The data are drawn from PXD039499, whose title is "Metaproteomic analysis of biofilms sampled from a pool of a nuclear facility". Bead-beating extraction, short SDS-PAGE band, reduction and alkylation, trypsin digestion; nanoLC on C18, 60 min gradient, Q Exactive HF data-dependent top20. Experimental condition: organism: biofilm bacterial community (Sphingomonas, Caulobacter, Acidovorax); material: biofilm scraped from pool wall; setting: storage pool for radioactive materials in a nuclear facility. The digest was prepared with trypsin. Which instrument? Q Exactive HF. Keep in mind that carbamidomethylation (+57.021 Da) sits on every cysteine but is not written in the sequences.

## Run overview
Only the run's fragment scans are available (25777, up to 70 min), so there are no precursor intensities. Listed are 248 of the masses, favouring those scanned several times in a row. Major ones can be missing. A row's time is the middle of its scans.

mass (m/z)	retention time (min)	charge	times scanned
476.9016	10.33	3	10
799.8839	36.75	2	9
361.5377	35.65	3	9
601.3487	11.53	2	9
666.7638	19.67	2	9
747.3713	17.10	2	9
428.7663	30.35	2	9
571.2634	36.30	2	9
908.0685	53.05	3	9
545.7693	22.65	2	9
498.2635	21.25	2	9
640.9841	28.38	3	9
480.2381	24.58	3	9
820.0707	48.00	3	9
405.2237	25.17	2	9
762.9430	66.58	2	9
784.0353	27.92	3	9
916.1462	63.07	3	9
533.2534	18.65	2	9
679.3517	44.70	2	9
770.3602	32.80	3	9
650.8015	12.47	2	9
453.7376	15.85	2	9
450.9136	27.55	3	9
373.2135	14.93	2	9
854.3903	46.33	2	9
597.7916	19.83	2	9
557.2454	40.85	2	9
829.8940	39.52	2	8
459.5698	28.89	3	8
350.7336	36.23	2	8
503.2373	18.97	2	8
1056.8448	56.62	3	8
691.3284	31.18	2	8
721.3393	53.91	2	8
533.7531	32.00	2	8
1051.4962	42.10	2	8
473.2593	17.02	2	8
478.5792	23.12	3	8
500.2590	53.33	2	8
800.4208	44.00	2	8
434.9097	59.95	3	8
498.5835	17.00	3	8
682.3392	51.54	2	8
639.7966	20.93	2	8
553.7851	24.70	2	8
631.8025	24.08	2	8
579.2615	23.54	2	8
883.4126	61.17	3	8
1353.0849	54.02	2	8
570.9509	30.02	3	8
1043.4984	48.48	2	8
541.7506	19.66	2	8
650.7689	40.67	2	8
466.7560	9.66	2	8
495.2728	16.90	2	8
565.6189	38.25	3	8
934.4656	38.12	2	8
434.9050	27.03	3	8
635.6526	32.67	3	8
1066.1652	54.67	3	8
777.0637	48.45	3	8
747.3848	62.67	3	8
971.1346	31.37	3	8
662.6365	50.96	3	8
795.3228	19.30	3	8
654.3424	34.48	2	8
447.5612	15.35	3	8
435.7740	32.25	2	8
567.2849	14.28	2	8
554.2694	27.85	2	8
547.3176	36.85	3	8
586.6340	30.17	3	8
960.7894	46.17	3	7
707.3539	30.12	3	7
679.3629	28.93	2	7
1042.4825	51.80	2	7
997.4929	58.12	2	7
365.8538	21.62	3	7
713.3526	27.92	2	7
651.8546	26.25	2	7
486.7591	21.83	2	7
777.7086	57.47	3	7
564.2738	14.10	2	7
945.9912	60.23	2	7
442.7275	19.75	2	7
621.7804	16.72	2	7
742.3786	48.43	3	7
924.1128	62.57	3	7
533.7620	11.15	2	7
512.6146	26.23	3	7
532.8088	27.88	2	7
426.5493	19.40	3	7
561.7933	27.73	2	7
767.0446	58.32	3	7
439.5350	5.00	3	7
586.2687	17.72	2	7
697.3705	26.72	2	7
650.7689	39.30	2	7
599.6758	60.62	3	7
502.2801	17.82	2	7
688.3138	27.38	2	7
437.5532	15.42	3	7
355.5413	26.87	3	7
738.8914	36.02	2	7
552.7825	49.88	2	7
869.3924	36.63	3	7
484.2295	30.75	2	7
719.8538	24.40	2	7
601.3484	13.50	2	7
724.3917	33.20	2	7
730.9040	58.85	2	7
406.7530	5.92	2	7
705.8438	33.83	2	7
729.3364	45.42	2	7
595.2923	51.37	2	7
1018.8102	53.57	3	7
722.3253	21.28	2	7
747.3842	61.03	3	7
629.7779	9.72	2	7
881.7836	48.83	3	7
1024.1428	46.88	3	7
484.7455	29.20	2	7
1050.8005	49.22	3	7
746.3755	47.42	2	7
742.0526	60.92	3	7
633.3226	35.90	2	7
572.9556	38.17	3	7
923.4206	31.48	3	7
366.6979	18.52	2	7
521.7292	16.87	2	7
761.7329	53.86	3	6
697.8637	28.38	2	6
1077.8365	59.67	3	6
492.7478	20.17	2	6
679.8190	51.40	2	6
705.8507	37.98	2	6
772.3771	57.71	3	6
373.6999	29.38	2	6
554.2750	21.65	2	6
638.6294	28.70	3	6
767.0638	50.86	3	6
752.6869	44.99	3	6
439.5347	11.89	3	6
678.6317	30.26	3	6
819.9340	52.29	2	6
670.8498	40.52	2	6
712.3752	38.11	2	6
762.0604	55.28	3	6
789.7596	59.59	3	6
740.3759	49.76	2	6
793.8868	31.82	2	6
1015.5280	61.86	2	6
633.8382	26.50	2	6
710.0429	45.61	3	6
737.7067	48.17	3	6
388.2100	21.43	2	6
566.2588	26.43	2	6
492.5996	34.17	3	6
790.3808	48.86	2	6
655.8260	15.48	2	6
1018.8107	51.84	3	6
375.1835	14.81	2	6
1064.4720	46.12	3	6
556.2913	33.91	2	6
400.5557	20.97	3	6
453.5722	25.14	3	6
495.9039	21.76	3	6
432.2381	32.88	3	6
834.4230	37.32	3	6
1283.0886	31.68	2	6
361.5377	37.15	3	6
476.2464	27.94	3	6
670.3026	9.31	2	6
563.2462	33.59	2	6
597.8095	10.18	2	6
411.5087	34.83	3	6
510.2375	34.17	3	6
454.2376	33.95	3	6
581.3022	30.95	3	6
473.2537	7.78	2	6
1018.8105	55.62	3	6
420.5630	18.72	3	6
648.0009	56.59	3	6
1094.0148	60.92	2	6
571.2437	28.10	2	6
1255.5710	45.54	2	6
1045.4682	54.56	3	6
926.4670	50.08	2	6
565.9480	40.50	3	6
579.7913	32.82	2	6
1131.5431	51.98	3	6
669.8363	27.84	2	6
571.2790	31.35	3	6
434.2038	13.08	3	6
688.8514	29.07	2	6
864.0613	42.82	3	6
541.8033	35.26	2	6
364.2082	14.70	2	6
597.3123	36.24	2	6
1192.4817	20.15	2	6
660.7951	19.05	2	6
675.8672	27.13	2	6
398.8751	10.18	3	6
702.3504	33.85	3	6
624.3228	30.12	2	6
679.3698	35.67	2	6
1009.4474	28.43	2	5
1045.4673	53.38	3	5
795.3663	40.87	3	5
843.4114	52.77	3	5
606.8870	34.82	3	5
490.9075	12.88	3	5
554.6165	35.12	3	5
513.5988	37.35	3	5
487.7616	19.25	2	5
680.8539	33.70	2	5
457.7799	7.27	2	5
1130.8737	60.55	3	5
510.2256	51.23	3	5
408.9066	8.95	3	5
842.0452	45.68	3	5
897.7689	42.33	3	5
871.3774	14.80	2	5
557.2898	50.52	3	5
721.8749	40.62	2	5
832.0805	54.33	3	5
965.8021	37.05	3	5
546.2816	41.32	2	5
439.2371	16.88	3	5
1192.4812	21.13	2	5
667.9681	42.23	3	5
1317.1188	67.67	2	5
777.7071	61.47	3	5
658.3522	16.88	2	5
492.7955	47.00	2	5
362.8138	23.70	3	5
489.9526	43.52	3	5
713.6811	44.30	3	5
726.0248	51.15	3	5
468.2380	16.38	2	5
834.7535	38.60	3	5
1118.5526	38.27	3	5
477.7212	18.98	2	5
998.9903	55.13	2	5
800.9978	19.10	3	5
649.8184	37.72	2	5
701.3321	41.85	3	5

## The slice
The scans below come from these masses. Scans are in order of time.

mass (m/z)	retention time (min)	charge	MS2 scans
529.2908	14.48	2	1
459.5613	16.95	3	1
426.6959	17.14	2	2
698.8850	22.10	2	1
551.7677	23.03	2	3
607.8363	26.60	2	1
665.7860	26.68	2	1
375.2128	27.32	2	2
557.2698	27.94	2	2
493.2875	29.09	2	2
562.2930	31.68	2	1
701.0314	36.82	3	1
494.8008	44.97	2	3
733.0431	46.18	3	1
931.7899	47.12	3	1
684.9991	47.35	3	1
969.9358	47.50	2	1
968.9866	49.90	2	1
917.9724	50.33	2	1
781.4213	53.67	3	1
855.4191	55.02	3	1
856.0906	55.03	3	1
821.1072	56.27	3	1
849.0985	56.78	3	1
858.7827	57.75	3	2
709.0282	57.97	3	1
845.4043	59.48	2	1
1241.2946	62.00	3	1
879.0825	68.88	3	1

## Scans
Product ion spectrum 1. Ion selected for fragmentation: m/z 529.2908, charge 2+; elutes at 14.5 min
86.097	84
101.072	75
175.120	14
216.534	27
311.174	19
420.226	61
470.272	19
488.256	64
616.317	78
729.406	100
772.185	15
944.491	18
Plausible peptides:
- LSQLQNQAR (very strong, 99%)
Identified fragments: imm(L/I) (86.10), imm(Q) (101.07), y1 (175.12), b3-18 (311.17), y4 (488.26), y5 (616.32), y6 (729.41), y8 (944.49)

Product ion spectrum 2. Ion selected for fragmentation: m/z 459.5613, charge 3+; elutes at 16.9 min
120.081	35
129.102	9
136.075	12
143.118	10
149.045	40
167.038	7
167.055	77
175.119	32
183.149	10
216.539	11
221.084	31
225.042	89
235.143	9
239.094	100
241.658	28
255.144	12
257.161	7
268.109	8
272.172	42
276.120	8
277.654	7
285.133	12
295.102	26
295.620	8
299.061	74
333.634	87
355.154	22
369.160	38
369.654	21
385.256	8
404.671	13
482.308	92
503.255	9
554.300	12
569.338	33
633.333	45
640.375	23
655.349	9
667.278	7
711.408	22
Plausible peptides:
- FHEHDAASPLPR (very strong, 99%)
Identified fragments: imm(F) (120.08), y1 (175.12), y4^2+ (241.66), y2-17 (255.14), y2 (272.17), b4^2+ (276.12), b2 (285.13), b5^2+ (333.63), y3 (385.26), b7^2+ (404.67), y4 (482.31), y5 (569.34), y6 (640.38), y7 (711.41)

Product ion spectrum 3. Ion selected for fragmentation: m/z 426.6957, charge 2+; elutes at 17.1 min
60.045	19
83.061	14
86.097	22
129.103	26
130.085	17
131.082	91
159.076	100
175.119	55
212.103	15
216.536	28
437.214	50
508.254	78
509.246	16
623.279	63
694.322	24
Plausible peptides:
- ASADAFDR (very strong, 99%)
Identified fragments: imm(S) (60.05), a2 (131.08), b2 (159.08), y1 (175.12), b3-18 (212.10), y3 (437.21), y4 (508.25), y5 (623.28), y6 (694.32)

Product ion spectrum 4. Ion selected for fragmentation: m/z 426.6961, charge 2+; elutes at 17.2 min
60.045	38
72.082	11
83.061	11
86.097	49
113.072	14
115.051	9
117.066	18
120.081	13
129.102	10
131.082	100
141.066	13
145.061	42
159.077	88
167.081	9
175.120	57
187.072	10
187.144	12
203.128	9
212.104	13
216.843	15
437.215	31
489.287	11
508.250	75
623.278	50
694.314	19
Same precursor as scan 3 and at about the same time. Recurring here: scan 3's b2, y1, y3, y4, y5 and y6.
Plausible peptides:
- ASADAFDR (very strong, 99%)
Identified fragments: imm(S) (60.05), imm(F) (120.08), a2 (131.08), b2-18 (141.07), b2 (159.08), y1 (175.12), internal AD (187.07), b3-18 (212.10), y3 (437.22), y4 (508.25), y5 (623.28), y6 (694.31)

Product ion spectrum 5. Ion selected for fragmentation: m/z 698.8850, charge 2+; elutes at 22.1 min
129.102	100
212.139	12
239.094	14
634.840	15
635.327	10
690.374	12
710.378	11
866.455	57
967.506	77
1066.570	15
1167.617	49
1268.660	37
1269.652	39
Plausible peptides:
- KTTVTGVEMFRK (very strong, 99%)
Identified fragments: y1-18 (129.10), b2-18 (212.14), y11^2+ (634.84), p-17^2+ (690.37), y5 (710.38), y7 (866.46), y8 (967.51), y9 (1066.57), y10 (1167.62), y11 (1268.66), y11 isotope (1269.65)

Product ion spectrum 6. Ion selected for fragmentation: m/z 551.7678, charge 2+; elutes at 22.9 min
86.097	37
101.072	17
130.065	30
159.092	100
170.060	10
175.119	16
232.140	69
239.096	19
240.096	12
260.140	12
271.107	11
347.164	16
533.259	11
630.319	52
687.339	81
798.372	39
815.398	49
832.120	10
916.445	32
Plausible peptides:
- WTQGPSVDGR (very strong, 99%)
Identified fragments: imm(Q) (101.07), imm(W) (159.09), y1 (175.12), y2 (232.14), a2 (260.14), y3 (347.16), y5 (533.26), y6 (630.32), y7 (687.34), y8-17 (798.37), y8 (815.40), y9 (916.45)

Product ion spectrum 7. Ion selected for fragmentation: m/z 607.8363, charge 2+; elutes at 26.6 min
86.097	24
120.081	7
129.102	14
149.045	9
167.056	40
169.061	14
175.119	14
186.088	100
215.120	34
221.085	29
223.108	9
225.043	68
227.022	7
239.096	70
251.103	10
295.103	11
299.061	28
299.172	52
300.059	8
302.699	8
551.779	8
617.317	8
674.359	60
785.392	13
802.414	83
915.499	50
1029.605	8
Plausible peptides:
- GQLLQGNAASVR picked at isotope +1 (strong, 90%)
Identified fragments: imm(L/I) (86.10), b2-17 (169.06), y1 (175.12), b2 (186.09), b3 (299.17), y7 (674.36), y8-17 (785.39), y8 (802.41), y9 (915.50)

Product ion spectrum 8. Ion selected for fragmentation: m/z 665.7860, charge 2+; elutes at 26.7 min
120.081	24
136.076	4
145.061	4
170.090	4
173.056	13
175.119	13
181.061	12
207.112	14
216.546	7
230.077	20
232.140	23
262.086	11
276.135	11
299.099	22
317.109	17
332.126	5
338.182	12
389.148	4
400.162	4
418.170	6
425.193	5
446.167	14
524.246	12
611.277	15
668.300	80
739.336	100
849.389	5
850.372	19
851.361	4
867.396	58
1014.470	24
Plausible peptides:
- DGGSFQAGSYEGR (very strong, 99%)
Identified fragments: imm(F) (120.08), imm(Y) (136.08), a2 (145.06), b2 (173.06), y1 (175.12), b3 (230.08), y2 (232.14), internal FQ (276.14), b4-18 (299.10), b4 (317.11), y8-18^2+ (425.19), b5-18 (446.17), y4 (524.25), y5 (611.28), y6 (668.30), y7 (739.34), y8-18 (849.39), y8-17 (850.37), y8 (867.40), y9 (1014.47)

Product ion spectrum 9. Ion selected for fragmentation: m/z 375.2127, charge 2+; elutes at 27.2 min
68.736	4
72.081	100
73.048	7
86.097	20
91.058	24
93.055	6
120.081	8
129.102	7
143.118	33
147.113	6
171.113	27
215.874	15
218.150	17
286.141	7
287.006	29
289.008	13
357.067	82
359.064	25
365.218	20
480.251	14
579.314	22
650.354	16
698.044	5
Plausible peptides:
- VAVDFAK (very strong, 99%)
Identified fragments: imm(V) (72.08), imm(F) (120.08), y1-18 (129.10), a2 (143.12), y1 (147.11), b2 (171.11), y2 (218.15), internal AVD (286.14), y3 (365.22), y4 (480.25), y5 (579.31), y6 (650.35)

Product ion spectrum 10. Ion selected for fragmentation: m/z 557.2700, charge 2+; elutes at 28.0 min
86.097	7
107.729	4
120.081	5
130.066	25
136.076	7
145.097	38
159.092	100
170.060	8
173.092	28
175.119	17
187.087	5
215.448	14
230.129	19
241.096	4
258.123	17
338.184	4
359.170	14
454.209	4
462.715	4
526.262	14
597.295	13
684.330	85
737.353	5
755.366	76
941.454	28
Plausible peptides:
- TAWASASTYR (very strong, 99%)
Identified fragments: imm(Y) (136.08), a2 (145.10), imm(W) (159.09), b2 (173.09), y1 (175.12), internal AW-28 (230.13), internal AW (258.12), y2 (338.18), b3 (359.17), y8-17^2+ (462.72), y4 (526.26), y5 (597.30), y6 (684.33), y7-18 (737.35), y7 (755.37), y8 (941.45)

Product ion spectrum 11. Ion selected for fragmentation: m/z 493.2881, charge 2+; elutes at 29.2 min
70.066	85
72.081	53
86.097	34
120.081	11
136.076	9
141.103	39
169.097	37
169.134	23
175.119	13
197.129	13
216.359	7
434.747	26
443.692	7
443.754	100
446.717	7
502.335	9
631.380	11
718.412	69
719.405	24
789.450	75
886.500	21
Plausible peptides:
- VPASETILR (very strong, 99%)
Identified fragments: imm(P) (70.07), imm(V) (72.08), imm(L/I) (86.10), internal PA-28 (141.10), internal PA (169.10), a2 (169.13), y1 (175.12), b2 (197.13), y8-18^2+ (434.75), y8^2+ (443.75), y4 (502.34), y5 (631.38), y6 (718.41), y7 (789.45), y8 (886.50)

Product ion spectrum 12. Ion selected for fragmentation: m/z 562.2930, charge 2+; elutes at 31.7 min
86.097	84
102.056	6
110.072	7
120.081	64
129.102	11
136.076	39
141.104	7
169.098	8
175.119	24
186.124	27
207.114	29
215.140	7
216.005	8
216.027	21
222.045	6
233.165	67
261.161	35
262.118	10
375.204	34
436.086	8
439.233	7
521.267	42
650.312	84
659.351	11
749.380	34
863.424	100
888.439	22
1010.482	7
Plausible peptides:
- LFNVESGTTR (very strong, 99%)
Identified fragments: imm(L/I) (86.10), imm(E) (102.06), imm(F) (120.08), y1 (175.12), a2 (233.17), b2 (261.16), internal FN (262.12), b3 (375.20), y5 (521.27), y6 (650.31), y7 (749.38), y8 (863.42)

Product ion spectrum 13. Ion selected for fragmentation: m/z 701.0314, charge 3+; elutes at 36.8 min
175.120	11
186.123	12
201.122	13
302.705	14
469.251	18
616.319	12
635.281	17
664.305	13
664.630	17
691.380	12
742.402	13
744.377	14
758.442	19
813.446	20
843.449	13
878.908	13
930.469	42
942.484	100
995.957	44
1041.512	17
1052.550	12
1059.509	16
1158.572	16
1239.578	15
Plausible peptides:
- LREELTAEVESVQFHNAK picked at isotope +1 (very strong, 99%)
Identified fragments: y2-17 (201.12), y4 (469.25), y5 (616.32), b6 (742.40), y6 (744.38), b7 (813.45), y7 (843.45), y8 (930.47), b8 (942.48), y9-18 (1041.51), y9 (1059.51), y10 (1158.57)

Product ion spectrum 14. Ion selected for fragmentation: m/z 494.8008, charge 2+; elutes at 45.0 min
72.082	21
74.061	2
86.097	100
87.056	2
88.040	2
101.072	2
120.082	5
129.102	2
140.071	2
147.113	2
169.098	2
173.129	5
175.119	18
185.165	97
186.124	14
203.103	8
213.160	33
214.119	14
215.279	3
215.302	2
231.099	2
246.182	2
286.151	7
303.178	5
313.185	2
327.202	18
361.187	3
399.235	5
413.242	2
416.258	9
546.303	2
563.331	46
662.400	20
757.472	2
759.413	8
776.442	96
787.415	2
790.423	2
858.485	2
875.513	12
Plausible peptides:
- IVNVFLQR (very strong, 99%)
Identified fragments: imm(V) (72.08), imm(L/I) (86.10), imm(N) (87.06), imm(Q) (101.07), imm(F) (120.08), y1 (175.12), a2 (185.17), internal VN-28 (186.12), b2 (213.16), internal VN (214.12), y2-17 (286.15), y2 (303.18), internal VNV (313.19), b3 (327.20), internal NVF (361.19), y3-17 (399.24), y3 (416.26), y4-17 (546.30), y4 (563.33), y5 (662.40), y6-17 (759.41), y6 (776.44), y7-17 (858.49), y7 (875.51)

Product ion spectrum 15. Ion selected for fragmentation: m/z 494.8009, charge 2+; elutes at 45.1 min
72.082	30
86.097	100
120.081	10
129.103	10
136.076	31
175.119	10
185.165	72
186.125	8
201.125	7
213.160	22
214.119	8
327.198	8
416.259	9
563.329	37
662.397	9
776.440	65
Same precursor as scan 14 and at about the same time. Recurring here: that scan's b2, b3, y1, y3, y4, y5 and y6.
Plausible peptides:
- IVNVFLQR (very strong, 99%)
Identified fragments: imm(V) (72.08), imm(L/I) (86.10), imm(F) (120.08), y1 (175.12), a2 (185.17), internal VN-28 (186.13), b2 (213.16), internal VN (214.12), b3 (327.20), y3 (416.26), y4 (563.33), y5 (662.40), y6 (776.44)

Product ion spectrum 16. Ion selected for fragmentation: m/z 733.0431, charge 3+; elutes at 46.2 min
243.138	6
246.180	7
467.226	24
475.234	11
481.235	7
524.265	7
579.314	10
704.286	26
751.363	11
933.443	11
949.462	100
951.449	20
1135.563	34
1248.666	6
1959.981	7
Plausible peptides:
- IEHTPQGSTIALPTGDAFDVK (strong, 90%)
Identified fragments: b2 (243.14), y2 (246.18), b9-18^2+ (467.23), y9^2+ (475.23), b4 (481.24), b10-17^2+ (524.27), y5 (579.31), y7 (751.36), b9-18 (933.44), y9 (949.46), b9 (951.45), b11 (1135.56), b12 (1248.67)

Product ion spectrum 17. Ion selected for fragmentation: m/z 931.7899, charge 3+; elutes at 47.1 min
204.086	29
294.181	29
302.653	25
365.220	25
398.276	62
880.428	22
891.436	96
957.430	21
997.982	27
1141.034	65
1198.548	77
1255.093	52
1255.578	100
Plausible peptides:
- GVKLDGETPDERPSSDTEPFSALAFK (strong, 90%)
Identified fragments: y2 (294.18), y3 (365.22), b4 (398.28), y16^2+ (891.44), b18^2+ (957.43), y21^2+ (1141.03), y22^2+ (1198.55), y23^2+ (1255.09)

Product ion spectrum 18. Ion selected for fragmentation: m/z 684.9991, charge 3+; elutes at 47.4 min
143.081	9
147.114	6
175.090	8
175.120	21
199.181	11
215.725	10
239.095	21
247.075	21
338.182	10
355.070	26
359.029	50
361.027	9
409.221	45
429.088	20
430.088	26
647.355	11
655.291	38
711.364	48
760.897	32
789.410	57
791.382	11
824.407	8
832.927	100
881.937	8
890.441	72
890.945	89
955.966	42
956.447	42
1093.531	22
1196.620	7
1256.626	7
Plausible peptides:
- AAMDSGVATRPILDMDAYR (very strong, 99%)
Identified fragments: b2 (143.08), y1 (175.12), internal MD (247.08), y2 (338.18), y3 (409.22), y5 (655.29), y12^2+ (711.36), y13^2+ (760.90), y14^2+ (789.41), y15-17^2+ (824.41), y15^2+ (832.93), y16-17^2+ (881.94), y16^2+ (890.44), y16^2+ isotope (890.95), y17^2+ (955.97), y9 (1093.53)

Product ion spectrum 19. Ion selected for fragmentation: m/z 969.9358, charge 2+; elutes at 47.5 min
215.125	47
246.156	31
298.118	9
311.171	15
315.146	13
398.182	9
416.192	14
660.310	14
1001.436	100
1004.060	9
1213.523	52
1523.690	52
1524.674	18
Plausible peptides:
- QWTPVNPDPEDMAPDAR (strong, 90%)
Identified fragments: y2 (246.16), b2-17 (298.12), internal PVN (311.17), b2 (315.15), b3-18 (398.18), b3 (416.19), y6 (660.31), y9 (1001.44), y11 (1213.52), y14 (1523.69)

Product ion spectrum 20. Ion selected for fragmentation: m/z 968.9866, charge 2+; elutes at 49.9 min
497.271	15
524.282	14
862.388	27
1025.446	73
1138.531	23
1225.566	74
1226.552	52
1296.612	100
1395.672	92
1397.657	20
Plausible peptides:
- LAGNSVVASIYGGEDISER (strong, 90%)
Identified fragments: b6-18 (524.28), y8 (862.39), y9 (1025.45), y10 (1138.53), y11 (1225.57), y12 (1296.61), y13 (1395.67)

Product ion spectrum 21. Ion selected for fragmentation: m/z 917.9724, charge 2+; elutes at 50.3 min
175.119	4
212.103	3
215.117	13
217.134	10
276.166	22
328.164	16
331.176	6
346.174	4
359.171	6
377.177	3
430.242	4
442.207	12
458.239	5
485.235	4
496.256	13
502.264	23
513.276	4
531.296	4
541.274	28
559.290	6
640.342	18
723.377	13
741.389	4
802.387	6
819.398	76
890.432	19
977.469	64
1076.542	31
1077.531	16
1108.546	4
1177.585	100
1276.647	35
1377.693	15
Plausible peptides:
- VGGPFTVTVSAPGYPETR (very strong, 99%)
Identified fragments: y1 (175.12), internal GGP (212.10), y2 (276.17), internal PFT-18 (328.16), internal PFT (346.17), internal GGPF (359.17), a5 (430.24), b5 (458.24), y4-17 (485.24), y4 (502.26), a6 (531.30), b6-18 (541.27), b6 (559.29), b7-18 (640.34), b8-18 (741.39), y7-17 (802.39), y7 (819.40), y8 (890.43), y9 (977.47), y10 (1076.54), y11 (1177.59), y12 (1276.65), y13 (1377.69)

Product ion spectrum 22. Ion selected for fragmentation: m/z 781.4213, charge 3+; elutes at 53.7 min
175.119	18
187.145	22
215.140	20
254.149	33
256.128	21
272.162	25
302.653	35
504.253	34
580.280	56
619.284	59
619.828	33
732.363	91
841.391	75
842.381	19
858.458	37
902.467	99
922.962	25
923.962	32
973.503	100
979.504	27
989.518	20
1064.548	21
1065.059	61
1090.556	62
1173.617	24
Plausible peptides:
- LTGLLSDRNQASIAGILDNTNR (very strong, 99%)
Identified fragments: y1 (175.12), a2 (187.15), b2 (215.14), b3-18 (254.15), b3 (272.16), y4 (504.25), y5 (619.28), b12-18^2+ (619.83), y6 (732.36), y8 (902.47), y17^2+ (922.96), y9 (973.50), y18^2+ (979.50), y20^2+ (1064.55), y11 (1173.62)

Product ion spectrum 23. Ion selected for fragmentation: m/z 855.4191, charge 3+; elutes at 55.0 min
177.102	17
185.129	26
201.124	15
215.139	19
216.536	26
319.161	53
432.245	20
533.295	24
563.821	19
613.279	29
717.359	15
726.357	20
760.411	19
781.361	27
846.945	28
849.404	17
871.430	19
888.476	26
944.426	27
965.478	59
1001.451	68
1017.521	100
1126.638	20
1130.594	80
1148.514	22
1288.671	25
Plausible peptides:
- GSIHMSPAYGFQSAIEQNLTIGDK (very strong, 99%)
Identified fragments: internal AI (185.13), internal SI (201.12), internal LT (215.14), y3 (319.16), y4 (432.25), y5 (533.30), b6 (613.28), y7 (760.41), b8 (781.36), p-18^3+ (849.40), y8 (888.48), b9 (944.43), b10 (1001.45), y9 (1017.52), y10 (1130.59), b11 (1148.51), y12 (1288.67)

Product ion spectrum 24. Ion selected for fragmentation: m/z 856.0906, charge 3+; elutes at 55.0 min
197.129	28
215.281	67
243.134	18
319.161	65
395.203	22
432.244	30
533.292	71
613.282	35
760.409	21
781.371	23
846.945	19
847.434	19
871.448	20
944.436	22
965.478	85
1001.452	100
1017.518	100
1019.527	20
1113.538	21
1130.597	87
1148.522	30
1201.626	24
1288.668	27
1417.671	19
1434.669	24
Plausible peptides:
- GSIHMSPAYGFQSAIEQNLTIGDK picked at isotope +2 (very strong, 99%)
Identified fragments: internal IE (243.13), y3 (319.16), b4 (395.20), y4 (432.24), y5 (533.29), b6 (613.28), y7 (760.41), b8 (781.37), y8-17 (871.45), b9 (944.44), b10 (1001.45), y9 (1017.52), y10 (1130.60), b11 (1148.52), y11 (1201.63), y12 (1288.67), b14 (1434.67)

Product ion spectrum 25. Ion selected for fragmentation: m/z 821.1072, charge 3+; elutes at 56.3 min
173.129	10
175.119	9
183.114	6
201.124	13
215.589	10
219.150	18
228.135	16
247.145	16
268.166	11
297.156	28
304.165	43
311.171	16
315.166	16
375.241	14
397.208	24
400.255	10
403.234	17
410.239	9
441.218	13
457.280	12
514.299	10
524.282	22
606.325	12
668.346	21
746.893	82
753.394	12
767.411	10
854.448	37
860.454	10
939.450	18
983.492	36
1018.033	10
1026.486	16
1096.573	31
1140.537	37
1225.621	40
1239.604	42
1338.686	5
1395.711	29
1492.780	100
Plausible peptides:
- AGVSIGSGIGGLPGIEIESVNLHER (very strong, 99%)
Identified fragments: internal SI-28 (173.13), y1 (175.12), internal SI-18 (183.11), internal SI (201.12), b3 (228.14), internal GLP (268.17), b4-18 (297.16), y2 (304.17), b4 (315.17), internal PGIE (397.21), b5-18 (410.24), y3 (441.22), y5 (668.35), y13^2+ (746.89), y6 (767.41), y7 (854.45), y16^2+ (860.45), y8 (983.49), y9 (1096.57), y10 (1225.62), y11 (1338.69), y12 (1395.71), y13 (1492.78)

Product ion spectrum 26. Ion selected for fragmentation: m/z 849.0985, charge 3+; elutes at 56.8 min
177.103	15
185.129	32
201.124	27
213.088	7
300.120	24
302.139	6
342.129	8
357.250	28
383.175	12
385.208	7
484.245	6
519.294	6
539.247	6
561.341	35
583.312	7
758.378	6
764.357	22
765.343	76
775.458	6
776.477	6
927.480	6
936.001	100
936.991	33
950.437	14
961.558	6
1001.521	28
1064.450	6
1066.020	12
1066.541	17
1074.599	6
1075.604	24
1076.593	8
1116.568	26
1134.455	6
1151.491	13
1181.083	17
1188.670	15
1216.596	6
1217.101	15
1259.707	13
Plausible peptides:
- IAETEMPGLMALRDEFGAQQPLK (strong, 90%)
Identified fragments: b2 (185.13), y3 (357.25), y17-17^2+ (927.48), y17^2+ (936.00), y18^2+ (1001.52), y19^2+ (1066.02), y20^2+ (1116.57), y21^2+ (1181.08), y22^2+ (1216.60), y22^2+ isotope (1217.10)

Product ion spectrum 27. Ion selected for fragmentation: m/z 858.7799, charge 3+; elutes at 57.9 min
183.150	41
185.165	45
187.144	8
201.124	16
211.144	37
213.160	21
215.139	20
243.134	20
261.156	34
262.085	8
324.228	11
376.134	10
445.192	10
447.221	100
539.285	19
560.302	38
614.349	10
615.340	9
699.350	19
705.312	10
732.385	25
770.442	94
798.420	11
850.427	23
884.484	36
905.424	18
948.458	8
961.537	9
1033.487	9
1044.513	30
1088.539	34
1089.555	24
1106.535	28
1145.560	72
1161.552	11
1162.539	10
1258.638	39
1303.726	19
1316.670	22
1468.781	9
Plausible peptides:
- LVEGYGLSEASPIITCNPIIGENK (weak, 50%)
- LVEGYGLSEASPIITCNPLIGENK (weak, 50%)
The sequence fits with Ile and with Leu.
Identified fragments (top candidate): internal PI-28 (183.15), a2 (185.17), internal IT-28 (187.14), internal LS (201.12), internal PI (211.14), b2 (213.16), internal IT (215.14), y2 (261.16), internal TC (262.09), internal PII (324.23), y4 (447.22), y5 (560.30), internal PIITCN (699.35), b7 (732.39), y7 (770.44), y8 (884.48), b9 (948.46), y9 (1044.51), y20^2+ (1088.54), b11 (1106.54), y10 (1145.56), y11 (1258.64), b13 (1316.67), y13 (1468.78)

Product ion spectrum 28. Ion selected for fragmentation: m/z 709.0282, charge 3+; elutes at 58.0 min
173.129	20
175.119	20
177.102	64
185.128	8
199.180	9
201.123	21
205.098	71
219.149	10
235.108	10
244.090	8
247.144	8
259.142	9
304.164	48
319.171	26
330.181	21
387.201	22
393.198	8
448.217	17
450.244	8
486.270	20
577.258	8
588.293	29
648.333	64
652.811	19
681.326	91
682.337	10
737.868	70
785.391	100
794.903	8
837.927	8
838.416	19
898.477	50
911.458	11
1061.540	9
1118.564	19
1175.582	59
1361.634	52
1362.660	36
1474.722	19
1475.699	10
Plausible peptides:
- GFVFSILGEGGYIHSLEGSR (very strong, 99%)
Identified fragments: internal SI-28 (173.13), y1 (175.12), a2 (177.10), internal SI (201.12), b2 (205.10), internal FV-28 (219.15), internal FS (235.11), internal FV (247.14), b3 (304.16), y3 (319.17), y7^2+ (393.20), y4 (448.22), y11^2+ (588.29), y6 (648.33), y12^2+ (652.81), y13^2+ (681.33), y14^2+ (737.87), y7 (785.39), y16^2+ (837.93), y8 (898.48), y17^2+ (911.46), y9 (1061.54), y10 (1118.56), y11 (1175.58), y13 (1361.63), y14 (1474.72)

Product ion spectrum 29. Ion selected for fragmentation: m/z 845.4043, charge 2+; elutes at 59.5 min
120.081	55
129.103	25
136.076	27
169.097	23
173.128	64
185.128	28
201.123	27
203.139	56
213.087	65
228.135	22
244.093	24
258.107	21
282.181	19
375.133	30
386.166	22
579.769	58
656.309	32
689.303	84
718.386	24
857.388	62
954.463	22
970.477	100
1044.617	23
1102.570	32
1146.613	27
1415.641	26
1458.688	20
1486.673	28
Plausible peptides:
- AHEGFFPALMGADAALA picked at isotope +1 (strong, 85%)
Identified fragments: imm(F) (120.08), internal PA (169.10), y2-18 (185.13), y2 (203.14), internal GAD (244.09), internal ADA (258.11), internal PAL (282.18), internal MGAD (375.13), b11^2+ (579.77), b6 (689.30), b8 (857.39), b9 (970.48), b14 (1415.64), a15 (1458.69), b15 (1486.67)

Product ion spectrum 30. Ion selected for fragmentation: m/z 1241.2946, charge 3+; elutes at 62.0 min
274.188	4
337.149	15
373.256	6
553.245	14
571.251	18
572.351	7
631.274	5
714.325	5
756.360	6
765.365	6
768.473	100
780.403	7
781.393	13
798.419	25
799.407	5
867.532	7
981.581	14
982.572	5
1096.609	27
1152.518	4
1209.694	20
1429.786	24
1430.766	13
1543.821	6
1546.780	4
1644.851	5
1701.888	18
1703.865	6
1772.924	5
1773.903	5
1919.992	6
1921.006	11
Plausible peptides:
- QPQFSPLPFEEQTASIFAGTNGYIDNVPVAQVVR picked at isotope +2 (strong, 85%)
Identified fragments: y2 (274.19), b3-17 (337.15), y3 (373.26), b5-17 (571.25), y5 (572.35), internal PFEEQ (631.27), y7 (768.47), b7-18 (780.40), b7-17 (781.39), b7 (798.42), y8 (867.53), y9 (981.58), y10 (1096.61), y11 (1209.69), y13 (1429.79), y14 (1543.82), y16 (1701.89), y17 (1772.92), y18 (1919.99), y18 isotope (1921.01)

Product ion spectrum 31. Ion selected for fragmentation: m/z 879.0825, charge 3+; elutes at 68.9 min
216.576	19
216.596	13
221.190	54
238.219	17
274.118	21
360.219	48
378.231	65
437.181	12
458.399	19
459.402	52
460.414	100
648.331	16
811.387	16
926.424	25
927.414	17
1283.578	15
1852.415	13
Plausible peptides: unidentified

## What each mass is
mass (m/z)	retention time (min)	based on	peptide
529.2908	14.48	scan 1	LSQLQNQAR
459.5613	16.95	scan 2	FHEHDAASPLPR
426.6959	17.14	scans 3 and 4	ASADAFDR
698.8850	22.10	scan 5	KTTVTGVEMFRK
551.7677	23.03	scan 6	WTQGPSVDGR
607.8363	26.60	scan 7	GQLLQGNAASVR picked at isotope +1
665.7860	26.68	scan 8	DGGSFQAGSYEGR
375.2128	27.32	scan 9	VAVDFAK
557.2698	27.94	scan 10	TAWASASTYR
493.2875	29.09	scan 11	VPASETILR
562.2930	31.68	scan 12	LFNVESGTTR
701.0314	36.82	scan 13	LREELTAEVESVQFHNAK picked at isotope +1
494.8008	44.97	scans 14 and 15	IVNVFLQR
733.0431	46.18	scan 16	IEHTPQGSTIALPTGDAFDVK
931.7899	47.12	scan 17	GVKLDGETPDERPSSDTEPFSALAFK
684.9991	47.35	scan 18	AAMDSGVATRPILDMDAYR
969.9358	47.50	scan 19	QWTPVNPDPEDMAPDAR
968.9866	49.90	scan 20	LAGNSVVASIYGGEDISER
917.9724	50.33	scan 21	VGGPFTVTVSAPGYPETR
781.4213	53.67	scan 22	LTGLLSDRNQASIAGILDNTNR
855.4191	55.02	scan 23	GSIHMSPAYGFQSAIEQNLTIGDK
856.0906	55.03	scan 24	GSIHMSPAYGFQSAIEQNLTIGDK picked at isotope +2
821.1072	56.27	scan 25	AGVSIGSGIGGLPGIEIESVNLHER
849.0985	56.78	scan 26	IAETEMPGLMALRDEFGAQQPLK
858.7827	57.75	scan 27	LVEGYGLSEASPIITCNPIIGENK (I or L uncertain)
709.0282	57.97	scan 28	GFVFSILGEGGYIHSLEGSR
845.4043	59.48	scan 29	AHEGFFPALMGADAALA picked at isotope +1
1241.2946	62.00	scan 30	QPQFSPLPFEEQTASIFAGTNGYIDNVPVAQVVR picked at isotope +2
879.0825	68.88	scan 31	no label